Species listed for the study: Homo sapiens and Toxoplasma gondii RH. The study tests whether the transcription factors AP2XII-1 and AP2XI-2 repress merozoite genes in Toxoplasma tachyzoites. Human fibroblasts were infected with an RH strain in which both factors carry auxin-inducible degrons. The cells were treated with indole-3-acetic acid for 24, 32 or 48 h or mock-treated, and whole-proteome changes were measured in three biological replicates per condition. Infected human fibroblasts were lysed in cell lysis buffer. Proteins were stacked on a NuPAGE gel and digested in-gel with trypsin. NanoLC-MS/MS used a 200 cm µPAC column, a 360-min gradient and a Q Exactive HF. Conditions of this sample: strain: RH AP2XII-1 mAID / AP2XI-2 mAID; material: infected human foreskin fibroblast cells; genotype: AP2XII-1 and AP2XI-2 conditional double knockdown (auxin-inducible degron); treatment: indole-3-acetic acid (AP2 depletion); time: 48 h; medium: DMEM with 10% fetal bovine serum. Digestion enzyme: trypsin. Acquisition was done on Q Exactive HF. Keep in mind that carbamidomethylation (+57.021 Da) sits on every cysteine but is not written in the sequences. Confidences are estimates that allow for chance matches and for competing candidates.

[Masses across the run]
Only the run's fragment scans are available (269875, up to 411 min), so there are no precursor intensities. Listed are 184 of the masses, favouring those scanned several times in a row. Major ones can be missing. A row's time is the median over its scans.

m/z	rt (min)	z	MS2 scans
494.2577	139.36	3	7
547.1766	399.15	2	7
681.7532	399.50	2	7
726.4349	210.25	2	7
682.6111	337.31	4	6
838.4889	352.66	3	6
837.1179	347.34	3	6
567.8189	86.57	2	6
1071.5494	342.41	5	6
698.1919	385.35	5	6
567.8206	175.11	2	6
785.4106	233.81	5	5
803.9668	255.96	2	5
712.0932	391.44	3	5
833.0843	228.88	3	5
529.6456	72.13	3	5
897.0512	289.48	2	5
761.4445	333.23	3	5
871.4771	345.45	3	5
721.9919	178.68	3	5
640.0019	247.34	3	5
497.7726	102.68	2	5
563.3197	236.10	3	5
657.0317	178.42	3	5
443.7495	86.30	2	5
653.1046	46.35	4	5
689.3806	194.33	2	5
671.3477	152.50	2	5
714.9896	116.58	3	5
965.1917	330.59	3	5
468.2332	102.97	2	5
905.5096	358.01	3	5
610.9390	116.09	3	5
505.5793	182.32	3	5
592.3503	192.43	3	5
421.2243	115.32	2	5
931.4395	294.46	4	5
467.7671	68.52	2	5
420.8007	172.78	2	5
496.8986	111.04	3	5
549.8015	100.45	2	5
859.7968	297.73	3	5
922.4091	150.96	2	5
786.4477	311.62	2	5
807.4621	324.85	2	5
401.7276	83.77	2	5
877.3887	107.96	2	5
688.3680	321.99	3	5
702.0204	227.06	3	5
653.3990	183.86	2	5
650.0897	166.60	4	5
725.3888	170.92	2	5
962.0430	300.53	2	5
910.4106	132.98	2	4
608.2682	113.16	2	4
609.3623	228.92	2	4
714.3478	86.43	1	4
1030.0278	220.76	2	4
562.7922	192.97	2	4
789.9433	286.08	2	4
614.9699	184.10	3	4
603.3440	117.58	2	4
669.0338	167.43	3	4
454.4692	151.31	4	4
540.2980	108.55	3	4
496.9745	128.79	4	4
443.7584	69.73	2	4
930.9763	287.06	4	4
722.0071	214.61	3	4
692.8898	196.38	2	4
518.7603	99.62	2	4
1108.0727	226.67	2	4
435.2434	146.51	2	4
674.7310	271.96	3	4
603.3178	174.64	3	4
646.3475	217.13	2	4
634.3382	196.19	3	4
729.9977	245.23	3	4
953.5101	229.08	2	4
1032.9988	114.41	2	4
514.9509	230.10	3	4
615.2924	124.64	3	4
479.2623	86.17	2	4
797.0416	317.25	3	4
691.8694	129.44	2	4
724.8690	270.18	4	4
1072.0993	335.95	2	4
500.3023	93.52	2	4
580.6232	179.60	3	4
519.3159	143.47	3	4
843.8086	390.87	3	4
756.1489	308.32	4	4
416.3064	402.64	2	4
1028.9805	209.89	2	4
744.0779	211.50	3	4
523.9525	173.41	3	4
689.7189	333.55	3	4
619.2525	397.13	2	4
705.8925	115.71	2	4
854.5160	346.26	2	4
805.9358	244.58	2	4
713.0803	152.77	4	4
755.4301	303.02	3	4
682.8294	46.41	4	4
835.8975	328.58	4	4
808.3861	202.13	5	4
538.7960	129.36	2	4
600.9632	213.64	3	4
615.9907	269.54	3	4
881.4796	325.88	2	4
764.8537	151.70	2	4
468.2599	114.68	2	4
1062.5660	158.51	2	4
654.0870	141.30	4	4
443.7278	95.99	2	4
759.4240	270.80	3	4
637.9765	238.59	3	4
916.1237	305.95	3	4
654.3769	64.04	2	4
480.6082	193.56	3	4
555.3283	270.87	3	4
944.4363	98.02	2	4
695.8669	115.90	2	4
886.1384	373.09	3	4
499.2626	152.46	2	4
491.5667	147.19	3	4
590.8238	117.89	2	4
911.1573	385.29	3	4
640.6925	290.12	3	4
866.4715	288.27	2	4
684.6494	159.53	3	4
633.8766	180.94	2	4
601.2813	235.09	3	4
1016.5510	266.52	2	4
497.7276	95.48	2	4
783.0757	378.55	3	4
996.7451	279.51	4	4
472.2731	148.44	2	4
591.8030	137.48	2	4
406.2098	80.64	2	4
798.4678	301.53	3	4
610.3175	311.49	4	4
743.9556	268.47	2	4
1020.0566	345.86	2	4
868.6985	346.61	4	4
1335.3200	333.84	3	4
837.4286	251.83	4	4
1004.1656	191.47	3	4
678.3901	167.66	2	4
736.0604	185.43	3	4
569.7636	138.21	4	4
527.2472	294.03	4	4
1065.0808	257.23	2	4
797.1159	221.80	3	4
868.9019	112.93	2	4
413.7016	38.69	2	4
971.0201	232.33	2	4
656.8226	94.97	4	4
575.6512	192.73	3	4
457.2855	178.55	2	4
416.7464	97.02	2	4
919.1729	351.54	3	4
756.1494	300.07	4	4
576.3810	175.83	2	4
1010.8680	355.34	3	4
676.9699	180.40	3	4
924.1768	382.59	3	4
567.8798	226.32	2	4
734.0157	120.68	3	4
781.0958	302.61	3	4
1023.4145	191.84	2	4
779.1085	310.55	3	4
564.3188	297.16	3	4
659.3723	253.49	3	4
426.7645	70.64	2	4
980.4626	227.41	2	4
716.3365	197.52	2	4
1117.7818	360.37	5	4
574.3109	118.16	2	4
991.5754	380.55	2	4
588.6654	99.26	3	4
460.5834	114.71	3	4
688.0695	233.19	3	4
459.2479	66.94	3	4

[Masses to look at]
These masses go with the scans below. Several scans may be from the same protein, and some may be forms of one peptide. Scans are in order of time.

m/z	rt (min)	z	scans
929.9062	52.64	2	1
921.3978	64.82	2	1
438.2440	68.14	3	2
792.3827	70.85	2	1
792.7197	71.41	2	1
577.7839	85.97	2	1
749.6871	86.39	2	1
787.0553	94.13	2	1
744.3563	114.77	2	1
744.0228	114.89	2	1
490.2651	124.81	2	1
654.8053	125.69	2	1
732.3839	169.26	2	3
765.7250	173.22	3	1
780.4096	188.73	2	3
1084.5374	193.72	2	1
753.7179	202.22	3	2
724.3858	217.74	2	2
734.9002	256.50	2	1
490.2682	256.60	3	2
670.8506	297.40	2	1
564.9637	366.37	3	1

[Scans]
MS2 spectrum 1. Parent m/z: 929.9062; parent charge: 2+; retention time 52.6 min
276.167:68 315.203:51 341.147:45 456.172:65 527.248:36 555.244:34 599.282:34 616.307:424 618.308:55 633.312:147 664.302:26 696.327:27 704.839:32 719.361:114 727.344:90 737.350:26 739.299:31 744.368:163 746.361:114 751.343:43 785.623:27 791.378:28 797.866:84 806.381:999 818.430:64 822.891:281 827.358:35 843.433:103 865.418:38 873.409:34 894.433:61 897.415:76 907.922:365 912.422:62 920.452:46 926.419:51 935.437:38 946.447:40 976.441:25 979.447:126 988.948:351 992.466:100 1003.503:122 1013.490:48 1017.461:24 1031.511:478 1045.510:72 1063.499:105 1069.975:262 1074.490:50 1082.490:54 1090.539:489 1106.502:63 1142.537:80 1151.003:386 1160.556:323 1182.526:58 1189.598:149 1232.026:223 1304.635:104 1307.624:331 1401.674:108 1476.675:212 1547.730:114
Fragment annotation: 276.167 = y2+ +TR, 616.307 = y5+ +PQD, 744.368 = y6+ +Q, 843.433 = y7+ +V, 1031.511 = y9+ +TS, 1160.556 = y10+ +E, 1307.624 = y11+ +F, 599.282 = y5-NH3+, 727.344 = y6-NH3+, 1142.537 = y10-H2O+, 341.147 = internal PQD
Hits: {"DSSGGM[Oxidation]FETSVQPQDTR selected as M+1": "probable"}

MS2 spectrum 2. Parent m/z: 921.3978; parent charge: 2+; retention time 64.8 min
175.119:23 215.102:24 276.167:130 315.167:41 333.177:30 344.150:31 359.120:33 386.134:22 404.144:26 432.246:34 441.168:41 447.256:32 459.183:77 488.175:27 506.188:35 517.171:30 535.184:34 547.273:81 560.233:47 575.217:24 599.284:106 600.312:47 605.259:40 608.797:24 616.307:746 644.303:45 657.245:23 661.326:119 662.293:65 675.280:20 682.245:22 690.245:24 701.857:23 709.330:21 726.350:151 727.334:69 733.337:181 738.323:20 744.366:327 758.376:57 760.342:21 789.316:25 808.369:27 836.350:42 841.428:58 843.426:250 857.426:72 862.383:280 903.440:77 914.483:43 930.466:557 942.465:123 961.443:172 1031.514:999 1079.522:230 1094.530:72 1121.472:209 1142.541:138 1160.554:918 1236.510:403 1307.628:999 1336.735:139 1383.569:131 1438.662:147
Fragment annotation: 175.119 = y1+ +R, 276.167 = y2+ +T, 616.307 = y5+ +PQD, 744.366 = y6+ +Q, 843.426 = y7+ +V, 930.466 = y8+ +S, 1031.514 = y9+ +T, 1160.554 = y10+ +E, 1307.628 = y11+ +F, 1438.662 = y12+ +M, 404.144 = b5+, 535.184 = b6+ +M, 682.245 = b7+ +F, 599.284 = y5-NH3+, 726.350 = y6-H2O+, 727.334 = y6-NH3+, 1142.541 = y10-H2O+, 386.134 = b5-H2O+, 517.171 = b6-H2O+, 315.167 = internal SVQ
Hits: {"DSSGGMFETSVQPQDTR": "probable"}

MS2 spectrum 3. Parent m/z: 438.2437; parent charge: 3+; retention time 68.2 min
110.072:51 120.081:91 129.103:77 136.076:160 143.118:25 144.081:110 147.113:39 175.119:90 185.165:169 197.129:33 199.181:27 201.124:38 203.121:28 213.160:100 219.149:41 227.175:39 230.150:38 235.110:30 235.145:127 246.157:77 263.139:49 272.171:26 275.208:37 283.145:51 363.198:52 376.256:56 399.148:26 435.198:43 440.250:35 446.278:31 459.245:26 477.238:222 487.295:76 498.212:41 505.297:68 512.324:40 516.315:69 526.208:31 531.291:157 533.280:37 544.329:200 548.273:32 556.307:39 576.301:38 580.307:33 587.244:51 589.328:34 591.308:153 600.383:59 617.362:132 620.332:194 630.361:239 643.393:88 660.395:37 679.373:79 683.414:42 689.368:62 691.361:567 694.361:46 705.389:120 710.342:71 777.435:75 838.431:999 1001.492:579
Fragment annotation: 147.113 = y1+ +K, 275.208 = y2+ +K, 376.256 = y3+ +T, 505.297 = y4+ +E, 691.361 = y6+ +AD, 838.431 = y7+ +F, 1001.492 = y8+ +Y, 213.160 = b2+ +VI, 129.103 = y1-H2O+, 185.165 = a2+, 230.150 = internal TK, 235.145 = internal VY-CO, 263.139 = internal VY, 120.081 = imm F, 136.076 = imm Y
Hits: {"VIVYFADETKK": "confident"}

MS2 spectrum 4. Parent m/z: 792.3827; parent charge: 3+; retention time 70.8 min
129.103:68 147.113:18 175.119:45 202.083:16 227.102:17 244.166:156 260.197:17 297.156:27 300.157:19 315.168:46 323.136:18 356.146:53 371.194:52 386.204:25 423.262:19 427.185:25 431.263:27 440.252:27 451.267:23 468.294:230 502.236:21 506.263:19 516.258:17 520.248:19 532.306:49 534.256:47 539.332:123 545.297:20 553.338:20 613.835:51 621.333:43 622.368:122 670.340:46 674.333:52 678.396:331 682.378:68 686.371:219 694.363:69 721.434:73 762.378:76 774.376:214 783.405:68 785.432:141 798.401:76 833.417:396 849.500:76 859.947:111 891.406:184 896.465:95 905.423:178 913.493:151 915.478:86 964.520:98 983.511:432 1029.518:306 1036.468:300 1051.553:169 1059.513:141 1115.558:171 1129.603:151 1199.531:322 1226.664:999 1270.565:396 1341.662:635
Fragment annotation: 175.119 = y1+ +R, 468.294 = y4+ +PPV, 539.332 = y5+ +A, 686.371 = y6+ +M[Oxidation], 785.432 = y7+ +V, 913.493 = y8+ +Q, 1115.558 = y10+ +SD, 762.378 = b7+, 833.417 = b8+ +A, 1059.513 = b10+ +PE, 451.267 = y4-NH3+, 622.368 = y6-CH4SO+, 721.434 = y7-CH4SO+, 849.500 = y8-CH4SO+, 896.465 = y8-NH3+, 964.520 = y9-CH4SO+, 1051.553 = y10-CH4SO+, 891.406 = y17-NH3++, 356.146 = internal PEE, 427.185 = internal APEE
Hits: {"KNVFSEGAPEEASDQVM[Oxidation]APPVR selected as M+1": "probable"}

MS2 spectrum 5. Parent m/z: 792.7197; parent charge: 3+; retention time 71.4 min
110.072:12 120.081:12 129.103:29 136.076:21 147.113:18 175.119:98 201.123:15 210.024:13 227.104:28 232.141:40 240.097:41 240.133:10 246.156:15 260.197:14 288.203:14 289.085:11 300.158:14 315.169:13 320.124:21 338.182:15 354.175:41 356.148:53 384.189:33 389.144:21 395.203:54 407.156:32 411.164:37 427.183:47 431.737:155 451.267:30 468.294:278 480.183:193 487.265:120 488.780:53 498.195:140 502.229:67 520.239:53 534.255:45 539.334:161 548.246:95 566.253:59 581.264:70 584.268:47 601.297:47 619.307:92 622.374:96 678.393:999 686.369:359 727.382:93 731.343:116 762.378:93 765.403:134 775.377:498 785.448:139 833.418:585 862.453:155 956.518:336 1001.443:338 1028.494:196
Fragment annotation: 175.119 = y1+ +R, 468.294 = y4+ +PPV, 539.334 = y5+ +A, 686.369 = y6+ +M[Oxidation], 762.378 = b7+, 833.418 = b8+ +A, 451.267 = y4-NH3+, 622.374 = y6-CH4SO+, 356.148 = internal PEE, 427.183 = internal APEE, 120.081 = imm F
Hits: {"KNVFSEGAPEEASDQVM[Oxidation]APPVR selected as M+2": "probable"}

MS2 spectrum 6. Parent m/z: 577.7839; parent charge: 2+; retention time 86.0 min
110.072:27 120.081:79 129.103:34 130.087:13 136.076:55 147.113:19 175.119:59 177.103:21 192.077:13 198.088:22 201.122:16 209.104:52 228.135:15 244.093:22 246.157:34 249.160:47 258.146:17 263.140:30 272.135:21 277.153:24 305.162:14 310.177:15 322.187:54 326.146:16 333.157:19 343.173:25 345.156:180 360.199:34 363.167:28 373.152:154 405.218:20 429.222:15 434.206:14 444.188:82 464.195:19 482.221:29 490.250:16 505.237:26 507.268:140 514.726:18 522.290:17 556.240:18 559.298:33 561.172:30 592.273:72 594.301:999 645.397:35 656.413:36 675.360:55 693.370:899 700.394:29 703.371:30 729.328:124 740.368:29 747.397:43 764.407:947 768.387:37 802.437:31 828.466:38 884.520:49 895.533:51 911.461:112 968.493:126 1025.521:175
Fragment annotation: 175.119 = y1+ +R, 360.199 = y3+ +AN, 507.268 = y4+ +F, 594.301 = y5+ +S, 693.370 = y6+ +V, 764.407 = y7+ +A, 968.493 = y9+ +GF, 1025.521 = y10+ +G, 244.093 = b3+ +EGG, 272.135 = y2-NH3+, 343.173 = y3-NH3+, 675.360 = y6-H2O+, 373.152 = b4-H2O+, 444.188 = b5-H2O+, 258.146 = internal AVS, 333.157 = internal FAN, 120.081 = imm F
Hits: {"EGGFAVSFANR": "confident"}

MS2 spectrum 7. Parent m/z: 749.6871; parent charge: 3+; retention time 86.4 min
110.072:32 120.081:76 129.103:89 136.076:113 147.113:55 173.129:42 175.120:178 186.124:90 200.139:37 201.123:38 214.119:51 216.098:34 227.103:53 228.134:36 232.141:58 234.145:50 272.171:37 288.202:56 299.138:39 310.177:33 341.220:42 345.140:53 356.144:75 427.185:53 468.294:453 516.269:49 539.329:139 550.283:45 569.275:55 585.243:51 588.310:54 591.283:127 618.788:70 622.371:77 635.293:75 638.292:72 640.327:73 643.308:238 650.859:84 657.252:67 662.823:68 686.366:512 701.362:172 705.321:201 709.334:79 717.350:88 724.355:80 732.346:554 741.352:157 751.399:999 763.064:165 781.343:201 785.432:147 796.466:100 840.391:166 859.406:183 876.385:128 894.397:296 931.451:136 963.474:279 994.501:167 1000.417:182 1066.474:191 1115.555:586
Fragment annotation: 175.120 = y1+ +R, 186.124 = y3++ +PV, 468.294 = y4+ +P, 539.329 = y5+ +A, 686.366 = y6+ +M[Oxidation], 785.432 = y7+ +V, 1115.555 = y10+ +SDQ, 214.119 = b2+ +NV, 705.321 = b7+, 622.371 = y6-CH4SO+, 345.140 = internal SEGA, 356.144 = internal PEE, 427.185 = internal APEE, 120.081 = imm F
Hits: {"NVFSEGAPEEASDQVM[Oxidation]APPVR selected as M+1": "probable"}

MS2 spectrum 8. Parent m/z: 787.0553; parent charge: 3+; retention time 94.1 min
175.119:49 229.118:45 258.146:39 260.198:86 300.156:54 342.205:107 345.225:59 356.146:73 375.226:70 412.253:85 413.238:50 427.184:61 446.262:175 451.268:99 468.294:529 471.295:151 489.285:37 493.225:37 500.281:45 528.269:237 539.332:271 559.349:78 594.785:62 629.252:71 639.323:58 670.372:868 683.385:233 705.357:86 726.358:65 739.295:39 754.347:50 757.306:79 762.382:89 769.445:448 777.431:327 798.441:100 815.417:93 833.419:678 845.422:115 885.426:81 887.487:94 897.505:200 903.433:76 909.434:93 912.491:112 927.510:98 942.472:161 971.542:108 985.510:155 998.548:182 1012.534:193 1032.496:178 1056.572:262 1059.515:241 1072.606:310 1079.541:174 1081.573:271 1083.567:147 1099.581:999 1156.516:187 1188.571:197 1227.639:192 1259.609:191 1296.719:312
Fragment annotation: 175.119 = y1+ +R, 468.294 = y4+ +PPV, 539.332 = y5+ +A, 670.372 = y6+ +M, 769.445 = y7+ +V, 897.505 = y8+ +Q, 1012.534 = y9+ +D, 489.285 = b4+, 705.357 = b6+ +SE, 762.382 = b7+ +G, 833.419 = b8+ +A, 1059.515 = b10+ +PE, 1188.571 = b11+ +E, 594.785 = b11++, 1259.609 = b12+ +A, 451.268 = y4-NH3+, 815.417 = b8-H2O+, 356.146 = internal PEE, 427.184 = internal APEE
Hits: {"KNVFSEGAPEEASDQVMAPPVR selected as M+1": "confident"}

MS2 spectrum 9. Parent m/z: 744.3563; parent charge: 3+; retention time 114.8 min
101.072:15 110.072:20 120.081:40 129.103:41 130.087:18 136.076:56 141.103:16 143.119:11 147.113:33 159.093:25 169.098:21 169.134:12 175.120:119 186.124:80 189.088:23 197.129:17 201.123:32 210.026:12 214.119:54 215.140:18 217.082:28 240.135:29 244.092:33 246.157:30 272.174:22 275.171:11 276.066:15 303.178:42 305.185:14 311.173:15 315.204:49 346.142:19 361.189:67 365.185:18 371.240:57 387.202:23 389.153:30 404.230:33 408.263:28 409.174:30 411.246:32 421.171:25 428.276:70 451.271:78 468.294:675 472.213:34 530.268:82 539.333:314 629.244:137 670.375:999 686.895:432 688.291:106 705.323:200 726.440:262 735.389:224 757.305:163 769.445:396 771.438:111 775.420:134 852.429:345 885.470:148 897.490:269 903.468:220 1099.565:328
Fragment annotation: 175.120 = y1+ +R, 371.240 = y3+ +PV, 186.124 = y3++, 468.294 = y4+ +P, 539.333 = y5+ +A, 670.375 = y6+ +M, 769.445 = y7+ +V, 897.490 = y8+ +Q, 1099.565 = y10+ +SD, 214.119 = b2+ +NV, 361.189 = b3+ +F, 705.323 = b7+, 451.271 = y4-NH3+, 688.291 = b7-NH3+, 141.103 = internal AP-CO, 169.098 = internal AP, 169.134 = internal PV-CO, 189.088 = internal SE-CO, 197.129 = internal PV, 217.082 = internal SE, 244.092 = internal DQ, 421.171 = internal FSEG, 629.244 = internal PEEASD, 101.072 = imm Q, 120.081 = imm F
Hits: {"NVFSEGAPEEASDQVMAPPVR selected as M+1": "confident"}

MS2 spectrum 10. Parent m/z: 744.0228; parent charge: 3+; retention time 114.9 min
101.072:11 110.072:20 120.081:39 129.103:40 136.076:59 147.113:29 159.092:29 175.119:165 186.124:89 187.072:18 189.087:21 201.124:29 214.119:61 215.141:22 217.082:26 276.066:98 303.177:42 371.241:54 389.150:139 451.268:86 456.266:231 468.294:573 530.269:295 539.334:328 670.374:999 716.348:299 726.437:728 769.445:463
Fragment annotation: 175.119 = y1+ +R, 371.241 = y3+ +PV, 186.124 = y3++, 468.294 = y4+ +P, 539.334 = y5+ +A, 670.374 = y6+ +M, 769.445 = y7+ +V, 214.119 = b2+ +NV, 451.268 = y4-NH3+, 187.072 = internal EG, 189.087 = internal SE-CO, 217.082 = internal SE, 101.072 = imm Q, 120.081 = imm F
Hits: {"NVFSEGAPEEASDQVMAPPVR": "probable"}

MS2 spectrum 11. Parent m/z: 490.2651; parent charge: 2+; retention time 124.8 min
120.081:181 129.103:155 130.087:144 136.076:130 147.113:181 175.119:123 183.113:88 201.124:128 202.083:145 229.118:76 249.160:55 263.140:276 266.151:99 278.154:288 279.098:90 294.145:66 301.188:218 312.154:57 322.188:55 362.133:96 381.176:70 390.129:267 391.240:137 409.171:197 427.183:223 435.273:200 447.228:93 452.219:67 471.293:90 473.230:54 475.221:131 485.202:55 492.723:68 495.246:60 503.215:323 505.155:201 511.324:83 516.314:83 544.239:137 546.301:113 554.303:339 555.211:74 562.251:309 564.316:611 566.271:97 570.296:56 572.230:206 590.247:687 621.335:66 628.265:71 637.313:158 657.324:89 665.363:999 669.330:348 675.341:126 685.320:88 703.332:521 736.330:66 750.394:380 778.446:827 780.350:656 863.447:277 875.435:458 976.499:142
Fragment annotation: 175.119 = y1+ +R, 322.188 = y2+ +F, 435.273 = y3+ +L, 564.316 = y4+ +E, 665.363 = y5+ +T, 778.446 = y6+ +L, 202.083 = b2+ +SN, 546.301 = y4-H2O+, 120.081 = imm F
Hits: {"SNLTELFR": "confident"}

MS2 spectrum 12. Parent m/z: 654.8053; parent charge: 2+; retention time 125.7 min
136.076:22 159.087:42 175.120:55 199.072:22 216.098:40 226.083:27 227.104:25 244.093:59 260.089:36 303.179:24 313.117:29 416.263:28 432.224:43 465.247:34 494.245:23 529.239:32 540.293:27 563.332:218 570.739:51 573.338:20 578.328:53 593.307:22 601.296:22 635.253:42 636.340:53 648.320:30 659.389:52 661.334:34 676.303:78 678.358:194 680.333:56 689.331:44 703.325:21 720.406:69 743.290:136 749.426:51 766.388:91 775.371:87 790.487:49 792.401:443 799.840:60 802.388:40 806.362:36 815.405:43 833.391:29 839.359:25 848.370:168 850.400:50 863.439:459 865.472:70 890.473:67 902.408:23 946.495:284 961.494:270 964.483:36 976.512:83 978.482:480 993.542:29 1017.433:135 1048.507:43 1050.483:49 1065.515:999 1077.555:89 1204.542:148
Fragment annotation: 175.120 = y1+ +R, 303.179 = y2+ +Q, 416.263 = y3+ +L, 563.332 = y4+ +F, 678.358 = y5+ +D, 792.401 = y6+ +N, 978.482 = y7+ +W, 1065.515 = y8+ +S, 244.093 = b2+ +NE, 661.334 = y5-NH3+, 775.371 = y6-NH3+, 226.083 = b2-H2O+, 313.117 = b3-H2O+, 216.098 = a2+
Hits: {"NESWNDFLQR": "confident"}
Probable co-eluting peptide: SGDVFTESYLPPEHLDR, 3+, precursor 654.65. Ions: 260.089 = b3+, 540.293 = y4+, 766.388 = y6+, 863.439 = y7+

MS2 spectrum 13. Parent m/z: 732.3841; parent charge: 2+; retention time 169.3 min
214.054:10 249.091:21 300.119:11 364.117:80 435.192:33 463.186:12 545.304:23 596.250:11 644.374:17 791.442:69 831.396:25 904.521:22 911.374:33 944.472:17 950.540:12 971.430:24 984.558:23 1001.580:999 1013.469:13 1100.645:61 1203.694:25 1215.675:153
Fragment annotation: 545.304 = y5+, 644.374 = y6+ +V, 791.442 = y7+ +F, 904.521 = y8+ +I, 1001.580 = y9+ +P, 1100.645 = y10+ +V, 1215.675 = y11+ +D, 249.091 = b2+ +TM[Oxidation], 364.117 = b3+ +D, 463.186 = b4+ +V, 984.558 = y9-NH3+, 300.119 = b3-CH4SO+, 435.192 = a4+
Hits: {"TM[Oxidation]DVPIFVGIAER": "confident"}

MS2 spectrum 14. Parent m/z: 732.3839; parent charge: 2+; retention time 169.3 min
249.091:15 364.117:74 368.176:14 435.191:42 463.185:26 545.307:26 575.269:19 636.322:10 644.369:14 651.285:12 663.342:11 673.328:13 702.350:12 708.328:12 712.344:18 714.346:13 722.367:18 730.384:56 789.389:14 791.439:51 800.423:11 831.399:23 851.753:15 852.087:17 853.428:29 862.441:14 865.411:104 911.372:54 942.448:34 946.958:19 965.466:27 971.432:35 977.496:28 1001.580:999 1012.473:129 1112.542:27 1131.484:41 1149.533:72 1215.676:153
The same precursor as scan 13 and at about the same time. The peaks in common include scan 13's b2+, b3+, b4+, y5+, y6+, y7+, y9+ and y11+.
Fragment annotation: 545.307 = y5+, 644.369 = y6+ +V, 791.439 = y7+ +F, 1001.580 = y9+ +PI, 1215.676 = y11+ +DV, 249.091 = b2+ +TM[Oxidation], 364.117 = b3+ +D, 463.185 = b4+ +V, 673.328 = b6+ +PI, 435.191 = a4+
Hits: {"TM[Oxidation]DVPIFVGIAER": "confident"}

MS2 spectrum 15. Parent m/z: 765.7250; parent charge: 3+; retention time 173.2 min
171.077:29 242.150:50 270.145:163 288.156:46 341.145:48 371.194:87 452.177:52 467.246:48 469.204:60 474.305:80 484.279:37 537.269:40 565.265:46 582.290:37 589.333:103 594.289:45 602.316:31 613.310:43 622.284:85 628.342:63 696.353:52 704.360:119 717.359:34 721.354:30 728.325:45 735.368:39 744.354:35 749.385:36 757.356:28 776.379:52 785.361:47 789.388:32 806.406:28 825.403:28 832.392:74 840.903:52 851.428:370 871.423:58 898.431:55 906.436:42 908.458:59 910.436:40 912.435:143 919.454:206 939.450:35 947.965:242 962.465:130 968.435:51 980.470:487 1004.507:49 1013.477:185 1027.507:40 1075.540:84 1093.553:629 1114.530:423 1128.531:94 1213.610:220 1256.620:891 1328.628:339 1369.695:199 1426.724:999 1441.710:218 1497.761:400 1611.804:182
Fragment annotation: 474.305 = y4+, 589.333 = y5+ +D, 704.360 = y6+ +D, 851.428 = y7+ +F, 980.470 = y8+ +E, 1093.553 = y9+ +L, 1256.620 = y10+ +Y, 1369.695 = y11+ +L, 1426.724 = y12+ +G, 1497.761 = y13+ +A, 749.385 = y13++, 1611.804 = y14+ +N, 806.406 = y14++, 919.454 = y16++ +PE, 947.965 = y17++ +G, 1004.507 = y18++ +L, 288.156 = b3+ +STV, 962.465 = y8-H2O+, 1075.540 = y9-H2O+, 939.450 = y17-NH3++, 171.077 = b2-H2O+, 270.145 = b3-H2O+, 908.458 = b10-H2O+, 341.145 = internal PEN, 469.204 = internal PENAG, 582.290 = internal PENAGL
Hits: {"STVLGPENAGLYLEFDDAQKK": "confident"}
Probable co-eluting peptide: IQEIIEQLDVTTSEYEKEK, 3+, precursor 765.73. Ions: 242.150 = b2+, 371.194 = b3+, 484.279 = b4+, 696.353 = y5+, 825.403 = y6+, 912.435 = y7+, 1013.477 = y8+, 1114.530 = y9+, 1328.628 = y11+, 1441.710 = y12+

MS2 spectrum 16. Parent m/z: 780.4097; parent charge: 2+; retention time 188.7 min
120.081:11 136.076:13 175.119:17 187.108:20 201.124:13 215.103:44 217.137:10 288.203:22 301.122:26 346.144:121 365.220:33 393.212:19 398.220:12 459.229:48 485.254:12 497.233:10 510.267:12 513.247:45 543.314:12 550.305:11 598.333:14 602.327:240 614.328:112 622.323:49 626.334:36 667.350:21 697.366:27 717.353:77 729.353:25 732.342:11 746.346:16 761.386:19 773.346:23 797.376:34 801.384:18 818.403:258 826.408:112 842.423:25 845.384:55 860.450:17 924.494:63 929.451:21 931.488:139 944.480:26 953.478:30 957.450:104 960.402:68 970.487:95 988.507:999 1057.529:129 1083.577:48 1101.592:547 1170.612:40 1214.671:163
Fragment annotation: 175.119 = y1+ +R, 288.203 = y2+ +I, 602.327 = y5+ +GQE, 717.353 = y6+ +D, 818.403 = y7+ +T, 931.488 = y8+ +L, 988.507 = y9+ +G, 1101.592 = y10+ +L, 1214.671 = y11+ +L, 215.103 = b2+ +DV, 346.144 = b3+ +M, 459.229 = b4+ +L, 1083.577 = y10-H2O+, 187.108 = a2+
Hits: {"DVMLLGLTDGQEIR": "confident"}

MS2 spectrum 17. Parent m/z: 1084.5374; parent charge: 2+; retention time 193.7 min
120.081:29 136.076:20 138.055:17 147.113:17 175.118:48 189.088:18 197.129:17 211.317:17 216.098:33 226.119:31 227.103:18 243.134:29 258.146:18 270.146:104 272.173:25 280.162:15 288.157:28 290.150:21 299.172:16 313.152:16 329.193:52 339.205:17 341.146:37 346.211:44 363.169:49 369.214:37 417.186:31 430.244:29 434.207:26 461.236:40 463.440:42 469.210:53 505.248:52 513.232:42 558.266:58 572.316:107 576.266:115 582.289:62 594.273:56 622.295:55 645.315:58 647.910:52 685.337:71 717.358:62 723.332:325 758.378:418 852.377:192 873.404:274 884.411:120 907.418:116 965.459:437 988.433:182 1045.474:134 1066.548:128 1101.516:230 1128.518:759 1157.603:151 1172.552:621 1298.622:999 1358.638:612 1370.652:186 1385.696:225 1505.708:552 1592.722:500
Fragment annotation: 147.113 = y1+ +K, 346.211 = y3+ +AQ, 461.236 = y4+ +D, 576.266 = y5+ +D, 723.332 = y6+ +F, 852.377 = y7+ +E, 965.459 = y8+ +L, 1128.518 = y9+ +Y, 1298.622 = y11+ +GL, 685.337 = y12++ +A, 189.088 = b2+ +ST, 288.157 = b3+ +V, 258.146 = y2-NH3+, 270.146 = b3-H2O+, 341.146 = internal PEN, 582.289 = internal PENAGL, 120.081 = imm F, 136.076 = imm Y
Hits: {"STVLGPENAGLYLEFDDAQK selected as M+1": "probable", "STVLGPEN[Deamidated]AGLYLEFDDAQK": "unlikely"}
Deamidation and a 13C precursor both add about 1 Da.

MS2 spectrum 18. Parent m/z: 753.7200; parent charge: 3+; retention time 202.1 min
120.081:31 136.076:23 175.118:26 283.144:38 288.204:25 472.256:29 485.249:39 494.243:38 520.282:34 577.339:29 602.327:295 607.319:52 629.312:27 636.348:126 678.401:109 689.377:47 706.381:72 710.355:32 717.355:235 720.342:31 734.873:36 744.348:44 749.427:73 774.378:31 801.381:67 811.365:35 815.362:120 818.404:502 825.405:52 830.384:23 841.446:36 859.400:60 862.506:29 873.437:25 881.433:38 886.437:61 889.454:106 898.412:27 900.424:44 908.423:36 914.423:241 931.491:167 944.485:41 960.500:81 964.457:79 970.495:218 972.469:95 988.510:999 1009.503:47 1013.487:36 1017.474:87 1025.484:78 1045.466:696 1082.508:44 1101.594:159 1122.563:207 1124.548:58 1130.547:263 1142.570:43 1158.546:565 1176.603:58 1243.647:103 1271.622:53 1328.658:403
Compared with scan 16, the neutral mass is about 699.33 Da heavier. Shared peaks include scan 16's y1+, y2+, y5+, y6+, y7+, y8+, y9+ and y10+. Shifted by that mass: scan 16's b2+ to 914.423 (b8+ here), b3+ to 1045.466 (b9+ here), b4+ to 1158.546 (b10+ here).
Fragment annotation: 175.118 = y1+ +R, 288.204 = y2+ +I, 602.327 = y5+ +GQE, 717.355 = y6+ +D, 818.404 = y7+ +T, 931.491 = y8+ +L, 988.510 = y9+ +G, 1101.594 = y10+ +L, 815.362 = b7+, 914.423 = b8+ +V, 1045.466 = b9+ +M, 1158.546 = b10+ +L, 1328.658 = b12+ +LG, 801.381 = y7-NH3+, 970.495 = y9-H2O+, 1017.474 = a9+, 1130.547 = a10+
Hits: {"ADLDERDVMLLGLTDGQEIR": "confident"}

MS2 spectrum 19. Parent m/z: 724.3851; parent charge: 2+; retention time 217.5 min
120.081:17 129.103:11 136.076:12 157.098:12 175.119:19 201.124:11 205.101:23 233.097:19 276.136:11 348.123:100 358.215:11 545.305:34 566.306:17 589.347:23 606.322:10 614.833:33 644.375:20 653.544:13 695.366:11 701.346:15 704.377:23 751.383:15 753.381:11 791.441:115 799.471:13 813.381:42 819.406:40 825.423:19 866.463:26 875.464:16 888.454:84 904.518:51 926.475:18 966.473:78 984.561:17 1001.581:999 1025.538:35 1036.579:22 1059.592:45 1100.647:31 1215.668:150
Compared with scan 14, the neutral mass is about 16.00 Da lighter. Shared peaks include scan 14's y5+, y6+, y7+, y9+ and y11+. Shifted by that mass: that scan's b2+ to 233.097, b3+ to 348.123.
Fragment annotation: 175.119 = y1+ +R, 545.305 = y5+, 644.375 = y6+ +V, 791.441 = y7+ +F, 904.518 = y8+ +I, 1001.581 = y9+ +P, 1100.647 = y10+ +V, 1215.668 = y11+ +D, 233.097 = b2+ +TM, 348.123 = b3+ +D, 984.561 = y9-NH3+, 205.101 = a2+, 129.103 = internal VG-CO, 157.098 = internal VG, 358.215 = internal PIF, 120.081 = imm F
Hits: {"TMDVPIFVGIAER": "confident"}
Probable co-eluting peptide: FSTFFDDAPVFR, 2+, precursor 724.85. Ions: 589.347 = y5+, 704.377 = y6+, 819.406 = y7+, 966.473 = y8+

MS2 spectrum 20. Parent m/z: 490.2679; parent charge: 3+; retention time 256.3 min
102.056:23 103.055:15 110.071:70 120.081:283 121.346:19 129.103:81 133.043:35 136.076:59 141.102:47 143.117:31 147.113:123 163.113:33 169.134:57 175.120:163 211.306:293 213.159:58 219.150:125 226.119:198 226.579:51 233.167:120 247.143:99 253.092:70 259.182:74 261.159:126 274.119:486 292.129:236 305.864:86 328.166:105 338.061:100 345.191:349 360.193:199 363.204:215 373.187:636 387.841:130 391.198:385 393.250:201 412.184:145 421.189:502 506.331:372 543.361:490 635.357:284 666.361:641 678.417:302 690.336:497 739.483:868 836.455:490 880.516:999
Fragment annotation: 147.113 = y1+ +K, 393.250 = y3+ +FV, 506.331 = y4+ +L, 666.361 = y5+ +C, 836.455 = y7+ +GL, 391.198 = b3+ +KDF, 690.336 = b6+ +LEG, 129.103 = y1-H2O+, 226.119 = b2-H2O+, 373.187 = b3-H2O+, 363.204 = a3+, 421.189 = internal CLF, 102.056 = imm E, 120.081 = imm F, 133.043 = imm C(cam)
Hits: {"KDFLEGLCLFVK": "confident"}

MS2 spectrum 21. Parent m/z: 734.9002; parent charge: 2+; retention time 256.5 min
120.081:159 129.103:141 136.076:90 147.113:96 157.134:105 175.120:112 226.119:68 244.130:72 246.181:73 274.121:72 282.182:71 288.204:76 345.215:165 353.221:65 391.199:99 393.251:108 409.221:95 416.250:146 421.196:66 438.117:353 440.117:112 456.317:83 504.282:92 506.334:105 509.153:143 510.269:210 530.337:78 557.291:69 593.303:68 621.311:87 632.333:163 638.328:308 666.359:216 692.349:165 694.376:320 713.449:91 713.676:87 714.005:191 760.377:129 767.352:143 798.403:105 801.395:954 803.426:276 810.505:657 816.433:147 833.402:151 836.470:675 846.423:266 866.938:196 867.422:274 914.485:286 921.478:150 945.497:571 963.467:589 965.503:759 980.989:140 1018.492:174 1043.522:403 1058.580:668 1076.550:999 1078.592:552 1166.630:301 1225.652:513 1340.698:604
The same neutral mass as scan 20, in a different charge state and at about the same time. Recurring here: that scan's b3+, y1+, y3+, y4+, y5+ and y7+.
Fragment annotation: 147.113 = y1+ +K, 246.181 = y2+ +V, 393.251 = y3+ +F, 506.334 = y4+ +L, 666.359 = y5+ +C, 836.470 = y7+ +GL, 965.503 = y8+ +E, 1078.592 = y9+ +L, 1225.652 = y10+ +F, 1340.698 = y11+ +D, 244.130 = b2+ +KD, 391.199 = b3+ +F, 504.282 = b4+ +L, 803.426 = b7+ +EGL, 963.467 = b8+ +C, 1076.550 = b9+ +L, 129.103 = y1-H2O+, 226.119 = b2-H2O+, 120.081 = imm F
Hits: {"KDFLEGLCLFVK": "confident"}

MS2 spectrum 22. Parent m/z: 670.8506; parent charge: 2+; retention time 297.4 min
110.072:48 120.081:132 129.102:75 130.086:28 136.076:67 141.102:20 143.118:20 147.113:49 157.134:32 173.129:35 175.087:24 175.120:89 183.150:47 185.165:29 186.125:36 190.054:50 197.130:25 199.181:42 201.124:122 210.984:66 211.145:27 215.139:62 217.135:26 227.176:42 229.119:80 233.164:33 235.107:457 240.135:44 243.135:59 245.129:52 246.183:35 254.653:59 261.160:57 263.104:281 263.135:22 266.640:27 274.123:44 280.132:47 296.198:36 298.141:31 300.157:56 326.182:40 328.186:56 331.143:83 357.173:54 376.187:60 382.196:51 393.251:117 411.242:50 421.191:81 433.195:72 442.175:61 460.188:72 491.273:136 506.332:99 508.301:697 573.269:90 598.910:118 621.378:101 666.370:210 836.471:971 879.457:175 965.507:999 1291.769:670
Against scan 20, this peptide measures about 128.10 Da lighter. Recurring here: scan 20's y1+, y3+, y4+, y5+ and y7+. Moved by the same mass: that scan's b3+ to 263.104 (b2+ here).
Fragment annotation: 147.113 = y1+ +K, 246.183 = y2+ +V, 393.251 = y3+ +F, 506.332 = y4+ +L, 666.370 = y5+ +C, 836.471 = y7+ +GL, 965.507 = y8+ +E, 263.104 = b2+ +DF, 376.187 = b3+ +L, 129.102 = y1-H2O+, 130.086 = y1-NH3+, 235.107 = a2+, 215.139 = internal LE-CO, 233.164 = internal FL-CO, 243.135 = internal LE, 261.160 = internal FL, 274.123 = internal LC, 300.157 = internal LEG, 331.143 = internal GLC, 421.191 = internal CLF, 460.188 = internal EGLC, 120.081 = imm F
Hits: {"DFLEGLCLFVK": "confident"}

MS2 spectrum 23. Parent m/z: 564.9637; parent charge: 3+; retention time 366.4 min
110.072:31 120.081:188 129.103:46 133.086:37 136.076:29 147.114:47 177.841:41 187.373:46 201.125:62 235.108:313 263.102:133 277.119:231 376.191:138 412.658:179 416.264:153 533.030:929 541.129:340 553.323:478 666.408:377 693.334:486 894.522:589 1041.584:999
Fragment annotation: 416.264 = y3+ +IQR, 553.323 = y4+ +H, 666.408 = y5+ +L, 894.522 = y7+ +DL, 1041.584 = y8+ +F, 263.102 = b2+ +DF, 235.108 = a2+, 277.119 = internal FE, 376.191 = internal IFD, 110.072 = imm H, 120.081 = imm F
Hits: {"DFFEIFDLLHIQR": "confident"}

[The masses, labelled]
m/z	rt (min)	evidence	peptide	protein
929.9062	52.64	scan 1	DSSGGM[Oxidation]FETSVQPQDTR selected as M+1	Immune mapped protein 2 N-terminal domain-containing protein (B9PWR9)
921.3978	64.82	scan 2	DSSGGMFETSVQPQDTR	Immune mapped protein 2 N-terminal domain-containing protein (B9PWR9)
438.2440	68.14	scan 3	VIVYFADETKK	DNA-directed RNA polymerase II RPB5 (B9PN94)
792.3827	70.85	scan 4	KNVFSEGAPEEASDQVM[Oxidation]APPVR selected as M+1	Immune mapped protein 2 N-terminal domain-containing protein (B9PWR9)
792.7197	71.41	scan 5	KNVFSEGAPEEASDQVM[Oxidation]APPVR selected as M+2	Immune mapped protein 2 N-terminal domain-containing protein (B9PWR9)
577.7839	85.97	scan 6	EGGFAVSFANR	Immune mapped protein 2 N-terminal domain-containing protein (B9PWR9)
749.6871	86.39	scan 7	NVFSEGAPEEASDQVM[Oxidation]APPVR selected as M+1	Immune mapped protein 2 N-terminal domain-containing protein (B9PWR9)
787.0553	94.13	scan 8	KNVFSEGAPEEASDQVMAPPVR selected as M+1	Immune mapped protein 2 N-terminal domain-containing protein (B9PWR9)
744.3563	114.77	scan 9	NVFSEGAPEEASDQVMAPPVR selected as M+1	Immune mapped protein 2 N-terminal domain-containing protein (B9PWR9)
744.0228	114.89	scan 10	NVFSEGAPEEASDQVMAPPVR	Immune mapped protein 2 N-terminal domain-containing protein (B9PWR9)
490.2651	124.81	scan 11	SNLTELFR	mRNA guanylyltransferase (B6KR52)
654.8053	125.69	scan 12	NESWNDFLQR	DNA-directed RNA polymerase II RPB5 (B9PN94)
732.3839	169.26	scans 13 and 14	TM[Oxidation]DVPIFVGIAER	Immune mapped protein 2 N-terminal domain-containing protein (B9PWR9)
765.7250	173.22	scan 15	STVLGPENAGLYLEFDDAQKK	Immune mapped protein 2 N-terminal domain-containing protein (B9PWR9)
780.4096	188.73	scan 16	DVMLLGLTDGQEIR	Immune mapped protein 2 N-terminal domain-containing protein (B9PWR9)
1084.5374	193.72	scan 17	STVLGPENAGLYLEFDDAQK selected as M+1	Immune mapped protein 2 N-terminal domain-containing protein (B9PWR9)
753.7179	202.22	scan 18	ADLDERDVMLLGLTDGQEIR	Immune mapped protein 2 N-terminal domain-containing protein (B9PWR9)
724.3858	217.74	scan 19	TMDVPIFVGIAER	Immune mapped protein 2 N-terminal domain-containing protein (B9PWR9)
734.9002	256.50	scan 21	KDFLEGLCLFVK	Immune mapped protein 2 N-terminal domain-containing protein (B9PWR9)
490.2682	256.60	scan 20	KDFLEGLCLFVK	Immune mapped protein 2 N-terminal domain-containing protein (B9PWR9)
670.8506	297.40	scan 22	DFLEGLCLFVK	Immune mapped protein 2 N-terminal domain-containing protein (B9PWR9)
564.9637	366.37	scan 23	DFFEIFDLLHIQR	mRNA guanylyltransferase (B6KR52)

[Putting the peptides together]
- Scans 1, 2, 4, 5, 6, 7, 8, 9, 10, 13, 14, 15, 16, 17, 18, 19, 20, 21 and 22: 11 peptides of Immune mapped protein 2 N-terminal domain-containing protein (BN1205_057070, B9PWR9, Toxoplasma gondii). These scans cover residues 7-23, 33-54, 59-79, 127-138, 153-172 and 203-226 of its 226 residues.
- Scans 3 and 12: 2 peptides of DNA-directed RNA polymerase II RPB5 (BN1205_090710, B9PN94, Toxoplasma gondii). These scans cover residues 32-41 and 66-76 of its 205 residues.
- Scans 11 and 23: 2 peptides of mRNA guanylyltransferase (BN1205_106720, B6KR52, Toxoplasma gondii). These scans cover residues 118-125 and 281-293 of its 509 residues.